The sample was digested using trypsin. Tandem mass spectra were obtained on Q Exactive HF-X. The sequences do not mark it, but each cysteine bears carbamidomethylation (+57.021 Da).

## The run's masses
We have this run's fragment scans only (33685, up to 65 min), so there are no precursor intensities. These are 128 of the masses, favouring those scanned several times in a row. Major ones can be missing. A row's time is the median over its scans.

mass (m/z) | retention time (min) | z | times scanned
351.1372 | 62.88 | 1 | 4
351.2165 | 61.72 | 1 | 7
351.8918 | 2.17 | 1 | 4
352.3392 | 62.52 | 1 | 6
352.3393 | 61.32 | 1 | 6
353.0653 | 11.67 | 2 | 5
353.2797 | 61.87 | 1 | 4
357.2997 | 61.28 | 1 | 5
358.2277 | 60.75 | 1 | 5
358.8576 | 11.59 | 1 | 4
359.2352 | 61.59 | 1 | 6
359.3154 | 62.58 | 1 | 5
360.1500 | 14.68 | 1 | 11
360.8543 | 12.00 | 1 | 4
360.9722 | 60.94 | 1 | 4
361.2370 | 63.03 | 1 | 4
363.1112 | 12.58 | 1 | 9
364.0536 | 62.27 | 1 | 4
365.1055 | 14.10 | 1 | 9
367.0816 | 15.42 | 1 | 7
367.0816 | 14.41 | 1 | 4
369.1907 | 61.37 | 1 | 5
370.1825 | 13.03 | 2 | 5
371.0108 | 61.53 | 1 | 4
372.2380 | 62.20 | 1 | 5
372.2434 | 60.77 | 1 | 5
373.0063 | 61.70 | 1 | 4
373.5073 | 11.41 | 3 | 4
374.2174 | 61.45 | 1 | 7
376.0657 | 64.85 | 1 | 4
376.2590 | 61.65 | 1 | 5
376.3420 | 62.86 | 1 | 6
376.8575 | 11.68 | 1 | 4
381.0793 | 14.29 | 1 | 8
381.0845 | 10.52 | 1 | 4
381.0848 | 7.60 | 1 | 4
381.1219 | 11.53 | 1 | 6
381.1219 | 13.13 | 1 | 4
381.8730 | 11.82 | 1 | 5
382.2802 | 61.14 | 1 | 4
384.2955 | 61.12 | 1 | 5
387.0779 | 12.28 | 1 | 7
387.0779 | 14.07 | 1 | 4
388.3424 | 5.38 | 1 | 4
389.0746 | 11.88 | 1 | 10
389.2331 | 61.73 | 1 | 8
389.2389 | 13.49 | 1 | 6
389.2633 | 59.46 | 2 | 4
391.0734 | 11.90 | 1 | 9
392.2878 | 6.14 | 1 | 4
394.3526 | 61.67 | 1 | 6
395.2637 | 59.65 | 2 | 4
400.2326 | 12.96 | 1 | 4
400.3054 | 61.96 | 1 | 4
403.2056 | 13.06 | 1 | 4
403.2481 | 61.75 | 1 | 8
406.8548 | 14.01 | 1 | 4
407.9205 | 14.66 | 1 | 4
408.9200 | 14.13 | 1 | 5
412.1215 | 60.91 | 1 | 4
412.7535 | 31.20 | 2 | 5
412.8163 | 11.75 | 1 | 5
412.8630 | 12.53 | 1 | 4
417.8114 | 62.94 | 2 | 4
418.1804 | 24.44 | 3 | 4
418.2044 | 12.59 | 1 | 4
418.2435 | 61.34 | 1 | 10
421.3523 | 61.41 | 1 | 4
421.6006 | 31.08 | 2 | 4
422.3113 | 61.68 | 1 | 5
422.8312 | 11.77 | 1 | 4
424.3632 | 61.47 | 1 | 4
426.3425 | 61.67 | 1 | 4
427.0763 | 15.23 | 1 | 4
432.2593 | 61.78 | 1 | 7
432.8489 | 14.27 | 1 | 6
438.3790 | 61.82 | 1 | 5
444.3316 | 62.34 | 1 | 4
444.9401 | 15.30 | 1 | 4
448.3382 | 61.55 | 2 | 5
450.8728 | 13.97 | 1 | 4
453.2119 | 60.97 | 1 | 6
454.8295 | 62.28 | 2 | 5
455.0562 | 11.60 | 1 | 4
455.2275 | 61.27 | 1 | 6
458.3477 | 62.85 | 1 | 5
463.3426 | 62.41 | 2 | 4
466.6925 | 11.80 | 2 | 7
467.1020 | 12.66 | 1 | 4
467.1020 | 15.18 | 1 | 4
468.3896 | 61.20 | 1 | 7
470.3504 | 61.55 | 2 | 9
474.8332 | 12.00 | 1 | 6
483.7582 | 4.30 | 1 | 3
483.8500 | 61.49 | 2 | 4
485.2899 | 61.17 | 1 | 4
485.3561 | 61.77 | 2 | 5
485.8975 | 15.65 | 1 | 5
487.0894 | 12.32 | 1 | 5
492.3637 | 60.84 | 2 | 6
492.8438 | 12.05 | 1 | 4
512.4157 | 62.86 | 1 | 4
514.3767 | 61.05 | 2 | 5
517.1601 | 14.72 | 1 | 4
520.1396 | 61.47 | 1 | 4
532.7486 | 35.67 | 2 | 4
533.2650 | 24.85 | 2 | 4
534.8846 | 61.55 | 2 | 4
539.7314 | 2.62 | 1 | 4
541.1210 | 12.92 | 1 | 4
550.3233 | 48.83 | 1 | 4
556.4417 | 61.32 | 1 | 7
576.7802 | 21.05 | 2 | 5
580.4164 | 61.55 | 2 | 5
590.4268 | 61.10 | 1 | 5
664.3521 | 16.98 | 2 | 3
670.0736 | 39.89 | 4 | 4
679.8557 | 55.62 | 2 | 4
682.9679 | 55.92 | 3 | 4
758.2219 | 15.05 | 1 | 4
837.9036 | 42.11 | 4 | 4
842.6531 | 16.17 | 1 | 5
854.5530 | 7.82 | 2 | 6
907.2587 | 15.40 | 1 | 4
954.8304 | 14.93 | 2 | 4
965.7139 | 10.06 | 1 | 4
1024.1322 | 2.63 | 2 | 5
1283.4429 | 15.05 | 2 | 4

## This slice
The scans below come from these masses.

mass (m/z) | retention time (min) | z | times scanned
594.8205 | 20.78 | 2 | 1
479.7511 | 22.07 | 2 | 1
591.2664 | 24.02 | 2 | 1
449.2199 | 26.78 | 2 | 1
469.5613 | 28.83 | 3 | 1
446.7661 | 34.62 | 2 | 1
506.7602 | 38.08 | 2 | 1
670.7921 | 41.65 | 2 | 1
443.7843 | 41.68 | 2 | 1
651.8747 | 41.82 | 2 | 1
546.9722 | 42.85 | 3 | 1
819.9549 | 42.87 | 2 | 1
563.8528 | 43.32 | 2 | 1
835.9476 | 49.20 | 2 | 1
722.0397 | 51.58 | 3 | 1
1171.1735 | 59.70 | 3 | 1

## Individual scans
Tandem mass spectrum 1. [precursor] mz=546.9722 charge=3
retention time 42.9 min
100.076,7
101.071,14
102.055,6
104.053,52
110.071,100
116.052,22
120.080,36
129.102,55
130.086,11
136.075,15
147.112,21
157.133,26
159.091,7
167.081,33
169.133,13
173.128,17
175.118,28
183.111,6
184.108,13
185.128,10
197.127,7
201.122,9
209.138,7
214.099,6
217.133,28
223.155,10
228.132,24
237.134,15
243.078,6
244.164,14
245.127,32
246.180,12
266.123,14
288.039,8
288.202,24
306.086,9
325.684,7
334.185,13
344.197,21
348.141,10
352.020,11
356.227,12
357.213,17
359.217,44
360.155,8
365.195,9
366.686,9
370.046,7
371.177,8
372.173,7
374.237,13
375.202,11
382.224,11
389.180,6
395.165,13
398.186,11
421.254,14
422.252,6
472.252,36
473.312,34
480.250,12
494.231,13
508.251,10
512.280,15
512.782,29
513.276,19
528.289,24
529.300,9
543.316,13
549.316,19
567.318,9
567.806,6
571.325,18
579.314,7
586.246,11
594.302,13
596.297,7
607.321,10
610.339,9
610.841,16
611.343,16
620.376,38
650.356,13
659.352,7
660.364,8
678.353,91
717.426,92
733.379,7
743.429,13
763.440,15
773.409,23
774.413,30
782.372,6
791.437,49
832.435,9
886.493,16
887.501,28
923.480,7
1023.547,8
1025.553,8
Proposed peptide: AIVHQELMPFVQVK
Conf.: 0.99
Other contenders: nothing close
Labelled peaks: immonium Q (101.071), immonium E (102.055), immonium M (104.053), immonium H (110.071), immonium F (120.080), y1-H2O (129.102), y1-NH3 (130.086), y1 (147.112), a2 (157.133), b2 (185.128), y2 (246.180), internal-PFV (344.197), y3-H2O (356.227), y3-NH3 (357.213), y6++ (359.217), y3 (374.237), internal-FVQ (375.202), internal-HQE (395.165), b4 (421.254), internal-PFVQ (472.252), internal-VHQE (494.231), internal-HQEL (508.251), b5 (549.316), internal-PFVQV (571.325), y5 (620.376), a6 (650.356), b6 (678.353), y6 (717.426), a7 (763.440), b7-NH3 (774.413), b7 (791.437)

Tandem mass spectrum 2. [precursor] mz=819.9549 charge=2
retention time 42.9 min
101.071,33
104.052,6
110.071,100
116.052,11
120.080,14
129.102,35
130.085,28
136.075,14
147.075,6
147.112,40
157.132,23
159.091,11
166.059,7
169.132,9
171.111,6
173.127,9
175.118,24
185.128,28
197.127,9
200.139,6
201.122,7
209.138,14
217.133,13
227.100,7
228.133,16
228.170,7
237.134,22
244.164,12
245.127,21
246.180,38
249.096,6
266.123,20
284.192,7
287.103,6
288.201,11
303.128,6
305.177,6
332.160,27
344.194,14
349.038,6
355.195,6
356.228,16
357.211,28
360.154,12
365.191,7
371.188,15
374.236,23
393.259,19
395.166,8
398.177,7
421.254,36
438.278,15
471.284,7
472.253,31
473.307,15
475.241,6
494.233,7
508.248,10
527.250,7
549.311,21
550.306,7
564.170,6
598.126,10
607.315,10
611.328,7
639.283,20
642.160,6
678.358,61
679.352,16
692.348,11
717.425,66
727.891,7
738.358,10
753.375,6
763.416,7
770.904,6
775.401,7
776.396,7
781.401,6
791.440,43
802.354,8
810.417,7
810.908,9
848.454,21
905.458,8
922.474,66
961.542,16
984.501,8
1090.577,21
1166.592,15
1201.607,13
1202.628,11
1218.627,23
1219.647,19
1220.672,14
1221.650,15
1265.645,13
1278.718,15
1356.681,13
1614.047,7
Same neutral mass as scan 1, in a different charge state and at about the same time. Recurring here: that scan's b4, b5, b6, b7, y1, y2, y3 and y6.
Proposed peptide: AIVHQELMPFVQVK
Conf.: 0.99
Other contenders: nothing close
Labelled peaks: immonium Q (101.071), immonium M (104.052), immonium H (110.071), immonium F (120.080), y1-H2O (129.102), y1-NH3 (130.085), y1 (147.112), a2 (157.132), b2 (185.128), internal-VQ-CO (200.139), internal-VH-CO (209.138), internal-PF-CO (217.133), internal-VQ (228.133), y2-H2O (228.170), internal-VH (237.134), internal-PF (245.127), y2 (246.180), internal-HQ (266.123), b3 (284.192), internal-PFV (344.194), y3-H2O (356.228), y3-NH3 (357.211), internal-VHQ (365.191), internal-QEL (371.188), y3 (374.236), a4 (393.259), internal-HQE (395.166), b4 (421.254), internal-PFVQ (472.253), y4 (473.307), internal-VHQE (494.233), internal-HQEL (508.248), b5 (549.311), b6 (678.358), y6 (717.425), y12++ (727.891), b7 (791.440), y7 (848.454), b8-NH3 (905.458), b8 (922.474), y8 (961.542), y9 (1090.577), b10 (1166.592), y10-NH3 (1201.607), y10 (1218.627), b11 (1265.645)

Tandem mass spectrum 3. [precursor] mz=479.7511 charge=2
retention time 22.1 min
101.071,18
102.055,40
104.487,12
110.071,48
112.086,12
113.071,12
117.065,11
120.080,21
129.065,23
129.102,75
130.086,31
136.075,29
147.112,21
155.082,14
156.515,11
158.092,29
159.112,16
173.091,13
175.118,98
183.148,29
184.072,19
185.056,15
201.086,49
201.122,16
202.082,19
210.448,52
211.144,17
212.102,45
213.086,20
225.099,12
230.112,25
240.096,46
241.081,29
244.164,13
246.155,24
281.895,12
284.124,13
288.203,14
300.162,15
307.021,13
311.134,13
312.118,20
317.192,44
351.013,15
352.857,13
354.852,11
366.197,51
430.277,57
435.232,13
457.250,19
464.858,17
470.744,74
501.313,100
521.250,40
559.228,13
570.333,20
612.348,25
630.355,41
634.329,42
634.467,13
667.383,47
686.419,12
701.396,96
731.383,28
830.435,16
Proposed peptide: QEAEALAAR
Conf.: 0.99
Other contenders: nothing close
Labelled peaks: a1 (101.071), immonium E (102.055), immonium R-NH3 (112.086), y1-NH3 (158.092), internal-EA-CO (173.091), y1 (175.118), internal-EA (201.086), a2 (230.112), b2-H2O (240.096), b2-NH3 (241.081), y2 (246.155), y3-NH3 (300.162), b3-H2O (311.134), b3-NH3 (312.118), y3 (317.192), y4 (430.277), prec-H2O++ (470.744), y5 (501.313), y6-H2O (612.348), y6 (630.355), y7 (701.396), y8 (830.435)

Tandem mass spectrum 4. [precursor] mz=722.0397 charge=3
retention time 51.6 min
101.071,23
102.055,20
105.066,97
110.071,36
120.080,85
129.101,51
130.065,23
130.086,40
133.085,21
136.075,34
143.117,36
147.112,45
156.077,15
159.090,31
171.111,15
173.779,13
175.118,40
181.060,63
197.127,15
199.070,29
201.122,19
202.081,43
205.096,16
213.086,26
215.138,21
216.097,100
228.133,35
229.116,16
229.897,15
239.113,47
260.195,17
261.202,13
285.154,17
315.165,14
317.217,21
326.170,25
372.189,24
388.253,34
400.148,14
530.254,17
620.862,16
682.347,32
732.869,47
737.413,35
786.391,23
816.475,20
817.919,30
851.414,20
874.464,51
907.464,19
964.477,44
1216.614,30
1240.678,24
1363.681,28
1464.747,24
Proposed peptide: SQSNLGITFNDLHSYVAGLK
Conf.: 0.99
Other contenders: nothing close
Labelled peaks: immonium Q (101.071), immonium H (110.071), immonium F (120.080), y1-H2O (129.101), y1-NH3 (130.086), immonium Y (136.075), internal-LG-CO (143.117), y1 (147.112), internal-LG (171.111), internal-IT-H2O (197.127), b2-NH3 (199.070), internal-DL-CO (201.122), internal-SN (202.081), internal-IT (215.138), b2 (216.097), internal-NL (228.133), internal-DL (229.116), y2 (260.195), internal-NLG (285.154), internal-SNL (315.165), y3 (317.217), y4 (388.253), b4-NH3 (400.148), b5 (530.254), y12++ (682.347), y13++ (732.869), y7 (737.413), y15++ (817.919), y8 (874.464), y11 (1216.614), y12 (1363.681), y13 (1464.747)

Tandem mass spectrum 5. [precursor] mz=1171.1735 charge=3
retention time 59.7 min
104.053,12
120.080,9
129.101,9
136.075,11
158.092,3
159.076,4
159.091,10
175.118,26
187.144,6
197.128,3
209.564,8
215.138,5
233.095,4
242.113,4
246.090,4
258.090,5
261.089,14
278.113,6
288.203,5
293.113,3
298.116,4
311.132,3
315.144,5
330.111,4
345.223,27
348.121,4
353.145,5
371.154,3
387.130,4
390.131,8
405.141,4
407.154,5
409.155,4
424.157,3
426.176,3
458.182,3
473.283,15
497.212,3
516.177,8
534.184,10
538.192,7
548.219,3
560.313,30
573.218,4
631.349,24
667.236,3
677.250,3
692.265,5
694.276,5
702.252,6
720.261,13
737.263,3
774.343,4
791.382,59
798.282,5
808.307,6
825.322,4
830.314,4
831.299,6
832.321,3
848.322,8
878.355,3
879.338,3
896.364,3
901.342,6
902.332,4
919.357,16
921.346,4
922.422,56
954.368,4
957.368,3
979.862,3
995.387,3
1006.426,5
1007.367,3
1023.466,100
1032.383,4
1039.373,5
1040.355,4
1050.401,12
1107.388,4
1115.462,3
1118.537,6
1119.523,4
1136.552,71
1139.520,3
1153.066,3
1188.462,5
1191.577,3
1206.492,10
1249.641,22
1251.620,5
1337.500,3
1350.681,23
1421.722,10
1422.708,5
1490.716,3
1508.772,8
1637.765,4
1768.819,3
Proposed peptide: GSMEEWQAMGVMNYEMESATLLTMCASQGLR
Conf.: 0.99
Other contenders: nothing close
Labelled peaks: immonium M (104.053), immonium Y (136.075), y1-NH3 (158.092), internal-SA (159.076), immonium W (159.091), y1 (175.118), internal-TL-CO (187.144), internal-TL-H2O (197.128), internal-TL (215.138), internal-TM (233.095), internal-MN (246.090), b3-H2O (258.090), internal-ME (261.089), internal-NY (278.113), y2 (288.203), internal-YE (293.113), internal-WQ (315.144), internal-SME-H2O (330.111), y3 (345.223), internal-SME (348.121), b4-H2O (387.130), internal-MEE (390.131), b4 (405.141), internal-NYE (407.154), internal-MNY (409.155), y4 (473.283), b5-H2O (516.177), b5 (534.184), internal-MNYE (538.192), y5 (560.313), y6 (631.349), a6 (692.265), b6-H2O (702.252), b6 (720.261), y7 (791.382), b7-H2O (830.314), b7-NH3 (831.299), b7 (848.322), b8-H2O (901.342), b8-NH3 (902.332), b8 (919.357), y8 (922.422), y9 (1023.466), b9-H2O (1032.383), b9 (1050.401), y10-H2O (1118.537), y10-NH3 (1119.523), y10 (1136.552), b11 (1206.492), y11 (1249.641), y12 (1350.681), y13 (1421.722), y16 (1768.819)

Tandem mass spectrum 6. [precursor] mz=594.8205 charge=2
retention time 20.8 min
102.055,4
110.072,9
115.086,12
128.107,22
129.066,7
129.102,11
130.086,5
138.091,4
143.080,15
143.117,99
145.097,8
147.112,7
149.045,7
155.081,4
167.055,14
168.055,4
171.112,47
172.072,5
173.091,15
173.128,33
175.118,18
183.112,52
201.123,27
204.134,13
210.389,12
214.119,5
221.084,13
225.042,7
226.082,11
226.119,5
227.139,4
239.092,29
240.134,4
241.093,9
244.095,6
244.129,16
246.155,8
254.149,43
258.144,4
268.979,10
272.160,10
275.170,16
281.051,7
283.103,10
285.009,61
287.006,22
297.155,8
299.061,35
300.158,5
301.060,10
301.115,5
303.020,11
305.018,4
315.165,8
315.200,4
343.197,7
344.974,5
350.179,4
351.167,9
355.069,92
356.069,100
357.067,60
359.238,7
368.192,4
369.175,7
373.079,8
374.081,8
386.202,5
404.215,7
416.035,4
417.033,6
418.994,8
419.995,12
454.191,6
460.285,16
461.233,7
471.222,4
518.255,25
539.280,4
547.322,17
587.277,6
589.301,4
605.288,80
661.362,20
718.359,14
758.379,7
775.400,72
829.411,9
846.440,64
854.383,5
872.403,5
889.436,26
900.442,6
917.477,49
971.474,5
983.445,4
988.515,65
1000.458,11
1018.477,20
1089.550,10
Proposed peptide: VTAAANNSTLAR
Conf.: 0.99
Other contenders: nothing close
Labelled peaks: a2 (173.128), y1 (175.118), b2-H2O (183.112), b2 (201.123), internal-AAA (214.119), internal-TAA-H2O (226.119), internal-TAA (244.129), y2 (246.155), b3-H2O (254.149), b3 (272.160), internal-TAAA (315.165), a4 (315.200), b4 (343.197), y3 (359.238), y4 (460.285), y5 (547.322), y6 (661.362), y7-NH3 (758.379), y7 (775.400), y8-NH3 (829.411), y8 (846.440), y9-NH3 (900.442), y9 (917.477), y10 (988.515)

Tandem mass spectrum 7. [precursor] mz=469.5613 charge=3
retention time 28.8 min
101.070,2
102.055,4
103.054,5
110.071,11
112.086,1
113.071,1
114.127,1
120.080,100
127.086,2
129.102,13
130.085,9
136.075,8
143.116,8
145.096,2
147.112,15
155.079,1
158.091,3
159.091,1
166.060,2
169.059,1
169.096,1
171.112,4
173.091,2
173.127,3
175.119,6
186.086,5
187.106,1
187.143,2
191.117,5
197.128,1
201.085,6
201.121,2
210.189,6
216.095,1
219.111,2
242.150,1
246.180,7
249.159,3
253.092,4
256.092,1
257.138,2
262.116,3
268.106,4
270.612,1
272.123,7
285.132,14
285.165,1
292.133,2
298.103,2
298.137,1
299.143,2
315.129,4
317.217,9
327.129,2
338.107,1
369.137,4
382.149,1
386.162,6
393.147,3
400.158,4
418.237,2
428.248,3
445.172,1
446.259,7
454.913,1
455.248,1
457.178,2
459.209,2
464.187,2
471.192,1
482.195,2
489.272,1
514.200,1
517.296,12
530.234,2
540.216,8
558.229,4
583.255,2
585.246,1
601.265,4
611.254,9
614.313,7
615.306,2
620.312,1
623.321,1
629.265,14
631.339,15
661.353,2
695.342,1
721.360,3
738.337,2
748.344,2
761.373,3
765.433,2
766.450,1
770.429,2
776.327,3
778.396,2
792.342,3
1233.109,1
Proposed peptide: FHDGTAFNAEAVK
Conf.: 0.99
Other contenders: nothing close
Labelled peaks: immonium E (102.055), immonium H (110.071), immonium F (120.080), y1-H2O (129.102), y1-NH3 (130.085), internal-AV-CO (143.116), internal-TA-CO (145.096), y1 (147.112), internal-TA-H2O (155.079), internal-NA-CO (158.091), internal-AV (171.112), internal-TA (173.091), internal-NA (186.086), internal-AF-CO (191.117), internal-AE (201.085), internal-AF (219.111), y2 (246.180), internal-HD (253.092), a2 (257.138), internal-FN (262.116), b5-H2O++ (270.612), internal-AEA (272.123), b2 (285.132), internal-NAE (315.129), y3 (317.217), b3-H2O (382.149), internal-NAEA (386.162), b3 (400.158), y4-H2O (428.248), y4 (446.259), b4 (457.178), y5 (517.296), a5 (530.234), b5-H2O (540.216), b5 (558.229), a6 (601.265), b6-H2O (611.254), y6-NH3 (614.313), b6 (629.265), y6 (631.339), y7-NH3 (761.373), b7 (776.327), y7 (778.396)

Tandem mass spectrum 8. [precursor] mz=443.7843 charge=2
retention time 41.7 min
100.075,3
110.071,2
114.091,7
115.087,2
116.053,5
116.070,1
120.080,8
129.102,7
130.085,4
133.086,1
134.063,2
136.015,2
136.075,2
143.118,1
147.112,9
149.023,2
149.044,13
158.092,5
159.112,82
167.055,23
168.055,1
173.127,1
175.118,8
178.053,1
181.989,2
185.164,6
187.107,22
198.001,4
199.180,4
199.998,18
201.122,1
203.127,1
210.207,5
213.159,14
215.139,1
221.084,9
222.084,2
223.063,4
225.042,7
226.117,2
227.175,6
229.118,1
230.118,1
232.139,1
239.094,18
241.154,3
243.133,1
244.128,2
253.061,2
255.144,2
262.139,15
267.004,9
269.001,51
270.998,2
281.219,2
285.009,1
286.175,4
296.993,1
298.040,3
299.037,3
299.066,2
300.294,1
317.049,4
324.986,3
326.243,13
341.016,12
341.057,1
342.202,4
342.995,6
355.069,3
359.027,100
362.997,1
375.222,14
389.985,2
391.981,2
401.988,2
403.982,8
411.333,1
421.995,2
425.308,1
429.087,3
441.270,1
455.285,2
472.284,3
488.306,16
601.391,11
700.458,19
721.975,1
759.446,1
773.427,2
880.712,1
Proposed peptide: SVVLLLDK
Conf.: 0.99
Other contenders: nothing close
Labelled peaks: y1-H2O (129.102), y1-NH3 (130.085), y1 (147.112), a2 (159.112), b2 (187.107), y2-H2O (244.128), y2 (262.139), b3 (286.175), internal-VLL (326.243), internal-LLD (342.202), y3 (375.222), internal-VVLL (425.308), internal-LLLD (455.285), y4 (488.306), y5 (601.391), y6 (700.458)

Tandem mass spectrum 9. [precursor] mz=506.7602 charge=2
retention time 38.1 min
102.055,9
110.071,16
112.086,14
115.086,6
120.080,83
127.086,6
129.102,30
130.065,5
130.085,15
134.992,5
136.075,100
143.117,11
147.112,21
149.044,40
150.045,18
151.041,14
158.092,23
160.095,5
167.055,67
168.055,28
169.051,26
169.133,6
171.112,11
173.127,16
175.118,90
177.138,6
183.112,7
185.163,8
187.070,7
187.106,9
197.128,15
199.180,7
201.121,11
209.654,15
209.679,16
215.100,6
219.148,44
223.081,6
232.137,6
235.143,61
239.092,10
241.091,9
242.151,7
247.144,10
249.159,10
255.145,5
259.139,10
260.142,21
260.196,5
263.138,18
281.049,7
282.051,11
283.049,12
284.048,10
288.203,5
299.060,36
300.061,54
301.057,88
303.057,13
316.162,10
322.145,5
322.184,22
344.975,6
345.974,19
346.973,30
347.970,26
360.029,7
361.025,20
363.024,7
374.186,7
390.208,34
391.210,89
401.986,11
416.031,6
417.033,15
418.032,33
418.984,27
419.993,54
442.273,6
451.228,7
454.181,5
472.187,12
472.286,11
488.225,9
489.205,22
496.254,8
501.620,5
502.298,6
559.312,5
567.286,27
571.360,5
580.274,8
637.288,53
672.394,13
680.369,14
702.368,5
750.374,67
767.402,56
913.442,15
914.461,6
Proposed peptide: VYLGEEFR
Conf.: 0.99
Other contenders: nothing close
Labelled peaks: immonium E (102.055), immonium R-NH3 (112.086), immonium F (120.080), immonium Y (136.075), y1-NH3 (158.092), y1 (175.118), a2 (235.143), b2 (263.138), y2 (322.184), y3 (451.228), y4 (580.274), y5 (637.288), y6 (750.374), y7 (913.442)

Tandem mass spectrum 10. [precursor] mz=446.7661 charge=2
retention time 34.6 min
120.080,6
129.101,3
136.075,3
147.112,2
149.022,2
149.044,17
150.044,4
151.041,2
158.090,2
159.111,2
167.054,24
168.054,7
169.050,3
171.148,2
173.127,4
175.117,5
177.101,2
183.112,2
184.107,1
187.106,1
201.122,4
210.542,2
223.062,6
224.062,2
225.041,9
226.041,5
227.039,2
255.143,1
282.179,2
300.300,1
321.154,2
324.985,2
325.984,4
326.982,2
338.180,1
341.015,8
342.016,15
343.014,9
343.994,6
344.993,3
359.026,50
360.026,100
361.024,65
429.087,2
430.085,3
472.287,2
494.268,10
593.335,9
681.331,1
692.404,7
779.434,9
Proposed peptide: ISVVGVYR
Conf.: 0.90
Other contenders: nothing close
Labelled peaks: immonium Y (136.075), y1-NH3 (158.090), a2 (173.127), y1 (175.117), b2-H2O (183.112), b2 (201.122), b3-H2O (282.179), y2-NH3 (321.154), y2 (338.180), y4 (494.268), y5 (593.335), y6 (692.404), y7 (779.434)

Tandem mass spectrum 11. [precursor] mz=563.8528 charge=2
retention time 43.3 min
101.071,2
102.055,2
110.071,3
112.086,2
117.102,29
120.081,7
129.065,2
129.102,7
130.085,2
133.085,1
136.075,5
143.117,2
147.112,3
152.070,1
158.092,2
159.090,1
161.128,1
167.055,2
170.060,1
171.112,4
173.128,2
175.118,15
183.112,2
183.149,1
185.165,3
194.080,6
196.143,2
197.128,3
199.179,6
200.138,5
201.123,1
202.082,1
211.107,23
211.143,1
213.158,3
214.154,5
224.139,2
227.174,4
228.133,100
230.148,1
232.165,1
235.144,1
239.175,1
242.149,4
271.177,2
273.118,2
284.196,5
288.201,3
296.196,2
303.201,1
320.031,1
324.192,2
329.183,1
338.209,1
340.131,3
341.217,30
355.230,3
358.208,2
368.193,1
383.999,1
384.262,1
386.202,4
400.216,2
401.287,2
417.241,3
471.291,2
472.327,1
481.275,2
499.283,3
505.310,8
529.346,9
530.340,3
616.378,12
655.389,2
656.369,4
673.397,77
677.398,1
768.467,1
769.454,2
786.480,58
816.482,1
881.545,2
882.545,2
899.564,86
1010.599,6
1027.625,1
Proposed peptide: VQLLGSGAILR
Conf.: 0.99
Other contenders: nothing close
Labelled peaks: immonium Q (101.071), immonium R-NH3 (112.086), internal-GA (129.065), internal-LG-CO (143.117), y1-NH3 (158.092), internal-LG (171.112), y1 (175.118), internal-LL-CO (199.179), a2 (200.138), internal-GSG (202.082), b2-NH3 (211.107), internal-QL-CO (214.154), internal-LL (227.174), b2 (228.133), internal-QL (242.149), y2-NH3 (271.177), internal-GSGA (273.118), internal-LLG (284.196), y2 (288.201), b3-NH3 (324.192), internal-SGAI (329.183), b3 (341.217), internal-QLL (355.230), y3-NH3 (384.262), y3 (401.287), y4 (472.327), y10-H2O++ (505.310), y5 (529.346), y6 (616.378), y7-NH3 (656.369), y7 (673.397), y8-H2O (768.467), y8-NH3 (769.454), y8 (786.480), y9-H2O (881.545), y9-NH3 (882.545), y9 (899.564), y10-NH3 (1010.599), y10 (1027.625)

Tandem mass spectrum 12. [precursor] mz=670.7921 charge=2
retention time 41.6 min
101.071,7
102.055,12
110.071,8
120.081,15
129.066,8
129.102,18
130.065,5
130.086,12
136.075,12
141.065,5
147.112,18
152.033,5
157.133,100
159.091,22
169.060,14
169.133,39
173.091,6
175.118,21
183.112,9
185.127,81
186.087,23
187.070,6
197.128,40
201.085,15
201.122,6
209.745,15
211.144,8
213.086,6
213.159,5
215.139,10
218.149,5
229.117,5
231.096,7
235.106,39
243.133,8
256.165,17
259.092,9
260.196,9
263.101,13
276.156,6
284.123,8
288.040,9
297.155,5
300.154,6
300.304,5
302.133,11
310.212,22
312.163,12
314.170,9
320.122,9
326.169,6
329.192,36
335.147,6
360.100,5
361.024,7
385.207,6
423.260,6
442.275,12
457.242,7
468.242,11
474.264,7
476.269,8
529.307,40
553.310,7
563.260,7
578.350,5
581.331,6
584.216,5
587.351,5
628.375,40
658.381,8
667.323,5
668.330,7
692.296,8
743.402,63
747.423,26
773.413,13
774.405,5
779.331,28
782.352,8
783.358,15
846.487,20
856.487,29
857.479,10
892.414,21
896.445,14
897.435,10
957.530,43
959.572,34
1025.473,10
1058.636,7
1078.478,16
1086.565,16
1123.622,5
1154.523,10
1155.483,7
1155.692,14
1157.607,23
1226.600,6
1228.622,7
Proposed peptide: DFGELSEEVCR
Conf.: 0.90
Other contenders: nothing close
Labelled peaks: immonium E (102.055), immonium F (120.081), y1 (175.118), a2 (235.106), b2 (263.101), b3 (320.122), y2 (335.147), y4 (563.260), y5 (692.296), y6 (779.331), y7 (892.414), y9 (1078.478)
Likely also present: LAAETIDVSLPGR [z=2] - b2 (185.127), b3 (256.165), y3 (329.192), b4 (385.207), y4 (442.275), y5 (529.307), y6 (628.375), y7 (743.402), y8 (856.487), y9 (957.530), y10 (1086.565), y11 (1157.607)

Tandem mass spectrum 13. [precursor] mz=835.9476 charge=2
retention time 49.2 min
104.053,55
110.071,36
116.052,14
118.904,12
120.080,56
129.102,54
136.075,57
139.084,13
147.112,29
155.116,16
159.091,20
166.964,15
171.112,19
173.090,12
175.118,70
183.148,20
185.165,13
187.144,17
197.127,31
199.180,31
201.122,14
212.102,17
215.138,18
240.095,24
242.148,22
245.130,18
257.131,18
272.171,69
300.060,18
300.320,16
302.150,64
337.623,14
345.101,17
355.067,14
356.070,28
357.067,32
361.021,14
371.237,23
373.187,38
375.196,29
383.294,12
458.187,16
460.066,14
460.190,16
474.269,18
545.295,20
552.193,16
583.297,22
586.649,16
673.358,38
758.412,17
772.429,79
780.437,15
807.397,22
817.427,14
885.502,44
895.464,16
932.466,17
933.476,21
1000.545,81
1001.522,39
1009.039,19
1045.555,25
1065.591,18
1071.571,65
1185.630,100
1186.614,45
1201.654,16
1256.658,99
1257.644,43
Proposed peptide: IGMLANADIVQAVAER
Conf.: 0.99
Other contenders: nothing close
Labelled peaks: immonium M (104.053), b2 (171.112), y1 (175.118), internal-AVA (242.148), b3 (302.150), internal-GMLA (373.187), y3 (375.196), y4 (474.269), y5 (545.295), b6-NH3 (583.297), y6 (673.358), y7 (772.429), y8 (885.502), y9 (1000.545), y10 (1071.571), y11 (1185.630), y12 (1256.658)

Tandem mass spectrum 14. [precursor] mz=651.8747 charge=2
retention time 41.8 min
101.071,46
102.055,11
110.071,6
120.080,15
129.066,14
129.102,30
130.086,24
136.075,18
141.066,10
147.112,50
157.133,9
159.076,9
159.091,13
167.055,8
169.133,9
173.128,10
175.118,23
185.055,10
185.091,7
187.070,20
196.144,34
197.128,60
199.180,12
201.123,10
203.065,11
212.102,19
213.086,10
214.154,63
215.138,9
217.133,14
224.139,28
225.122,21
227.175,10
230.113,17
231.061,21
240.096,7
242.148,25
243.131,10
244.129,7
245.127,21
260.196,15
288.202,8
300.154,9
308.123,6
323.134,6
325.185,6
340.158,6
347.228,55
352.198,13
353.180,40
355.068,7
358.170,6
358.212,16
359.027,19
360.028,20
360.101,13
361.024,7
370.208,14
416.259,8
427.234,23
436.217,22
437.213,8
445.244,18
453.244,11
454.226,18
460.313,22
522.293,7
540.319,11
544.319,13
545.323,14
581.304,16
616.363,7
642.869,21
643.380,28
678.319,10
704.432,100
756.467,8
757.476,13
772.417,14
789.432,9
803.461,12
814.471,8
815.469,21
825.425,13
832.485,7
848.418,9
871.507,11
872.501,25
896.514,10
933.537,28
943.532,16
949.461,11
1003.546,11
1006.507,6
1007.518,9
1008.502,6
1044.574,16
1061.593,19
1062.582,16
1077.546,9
Proposed peptide: QLQTQPFISIK
Conf.: 0.99
Other contenders: nothing close
Labelled peaks: a1 (101.071), immonium F (120.080), y1-H2O (129.102), y1-NH3 (130.086), y1 (147.112), internal-IS-CO (173.128), internal-IS (201.123), internal-QT-H2O (212.102), a2 (214.154), internal-PF-CO (217.133), b2-H2O (224.139), b2-NH3 (225.122), internal-QT (230.113), b2 (242.148), internal-PF (245.127), y2 (260.196), internal-QTQ-H2O (340.158), y3 (347.228), b3-H2O (352.198), b3-NH3 (353.180), internal-QTQ (358.170), internal-PFI (358.212), b3 (370.208), internal-PFIS (445.244), b4-H2O (453.244), b4-NH3 (454.226), y4 (460.313), y9-H2O++ (522.293), b5-H2O (581.304), prec-H2O++ (642.869), y6 (704.432), y7-H2O (814.471), y7-NH3 (815.469), b7-H2O (825.425), y7 (832.485), y8 (933.537), y9-NH3 (1044.574), y9 (1061.593)
Likely also present: DDEADLVQQLR [z=2] - y1 (175.118), b2 (231.061), y2 (288.202), b3 (360.101), y3 (416.259), y4 (544.319), y6 (756.467)

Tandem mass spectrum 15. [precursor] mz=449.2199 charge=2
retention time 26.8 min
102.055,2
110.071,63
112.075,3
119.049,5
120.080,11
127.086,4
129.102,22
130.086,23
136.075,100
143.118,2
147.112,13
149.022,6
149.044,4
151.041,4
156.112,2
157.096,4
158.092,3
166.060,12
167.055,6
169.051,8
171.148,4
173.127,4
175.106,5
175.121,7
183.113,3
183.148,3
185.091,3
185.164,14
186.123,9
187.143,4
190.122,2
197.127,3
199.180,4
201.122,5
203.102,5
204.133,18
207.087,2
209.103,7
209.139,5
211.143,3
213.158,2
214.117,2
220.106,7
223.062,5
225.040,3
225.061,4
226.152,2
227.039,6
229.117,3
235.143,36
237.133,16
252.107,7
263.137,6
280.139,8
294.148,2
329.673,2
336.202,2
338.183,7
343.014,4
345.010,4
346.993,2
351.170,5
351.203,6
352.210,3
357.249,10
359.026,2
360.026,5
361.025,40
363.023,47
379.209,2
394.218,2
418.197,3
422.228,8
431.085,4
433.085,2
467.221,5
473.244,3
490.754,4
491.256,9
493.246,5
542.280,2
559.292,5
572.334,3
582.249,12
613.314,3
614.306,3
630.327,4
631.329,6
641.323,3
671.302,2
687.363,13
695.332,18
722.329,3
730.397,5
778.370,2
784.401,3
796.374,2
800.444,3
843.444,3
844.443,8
Proposed peptide: TTLDEYR
Conf.: 0.99
Other contenders: nothing close
Labelled peaks: immonium E (102.055), immonium Y (136.075), y1-NH3 (158.092), a2 (175.106), y1 (175.121), b2-H2O (185.091), b2 (203.102), y2 (338.183), y3 (467.221), y4 (582.249), y5 (695.332), y6-H2O (778.370), y6 (796.374)

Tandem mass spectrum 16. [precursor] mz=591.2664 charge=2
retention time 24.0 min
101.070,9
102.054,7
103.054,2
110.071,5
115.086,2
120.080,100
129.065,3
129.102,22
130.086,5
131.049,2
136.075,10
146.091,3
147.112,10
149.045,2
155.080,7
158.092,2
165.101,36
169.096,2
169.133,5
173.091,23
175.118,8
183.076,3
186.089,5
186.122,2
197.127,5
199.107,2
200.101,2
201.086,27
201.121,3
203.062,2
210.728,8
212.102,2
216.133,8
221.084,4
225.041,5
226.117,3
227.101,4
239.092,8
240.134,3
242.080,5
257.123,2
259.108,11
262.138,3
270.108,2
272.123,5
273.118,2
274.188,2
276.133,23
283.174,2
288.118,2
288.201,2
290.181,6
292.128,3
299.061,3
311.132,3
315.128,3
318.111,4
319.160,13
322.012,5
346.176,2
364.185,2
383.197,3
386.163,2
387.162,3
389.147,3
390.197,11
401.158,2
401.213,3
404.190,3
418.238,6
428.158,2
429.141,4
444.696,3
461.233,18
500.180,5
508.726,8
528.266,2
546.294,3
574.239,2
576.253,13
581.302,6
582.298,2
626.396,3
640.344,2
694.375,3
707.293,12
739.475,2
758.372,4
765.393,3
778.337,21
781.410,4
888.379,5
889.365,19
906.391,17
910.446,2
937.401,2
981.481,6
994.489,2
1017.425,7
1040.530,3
Proposed peptide: FQQAMDAAGDK
Conf.: 0.99
Other contenders: nothing close
Labelled peaks: immonium Q (101.070), immonium F (120.080), internal-AG (129.065), y1-H2O (129.102), y1-NH3 (130.086), y1 (147.112), internal-QA (200.101), internal-QQ (257.123), b2-NH3 (259.108), y2 (262.138), b2 (276.133), internal-DAAG (315.128), internal-AMD (318.111), y3 (319.160), b3-NH3 (387.162), internal-AMDA (389.147), y4 (390.197), b3 (404.190), y9-H2O++ (444.696), y5 (461.233), y10-H2O++ (508.726), y6 (576.253), y7 (707.293), y8 (778.337), y9-H2O (888.379), y9-NH3 (889.365), y9 (906.391), y10-NH3 (1017.425)

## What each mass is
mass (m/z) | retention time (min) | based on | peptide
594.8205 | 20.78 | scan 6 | VTAAANNSTLAR
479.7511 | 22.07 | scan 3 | QEAEALAAR
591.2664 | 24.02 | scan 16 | FQQAMDAAGDK
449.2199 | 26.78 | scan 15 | TTLDEYR
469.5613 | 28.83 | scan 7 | FHDGTAFNAEAVK
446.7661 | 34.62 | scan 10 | ISVVGVYR
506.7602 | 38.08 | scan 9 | VYLGEEFR
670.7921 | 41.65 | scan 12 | DFGELSEEVCR
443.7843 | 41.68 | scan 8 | SVVLLLDK
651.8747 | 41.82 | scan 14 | QLQTQPFISIK
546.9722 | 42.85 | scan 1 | AIVHQELMPFVQVK
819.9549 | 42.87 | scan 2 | AIVHQELMPFVQVK
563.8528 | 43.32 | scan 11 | VQLLGSGAILR
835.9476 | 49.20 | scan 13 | IGMLANADIVQAVAER
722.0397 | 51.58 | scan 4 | SQSNLGITFNDLHSYVAGLK
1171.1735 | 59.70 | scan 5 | GSMEEWQAMGVMNYEMESATLLTMCASQGLR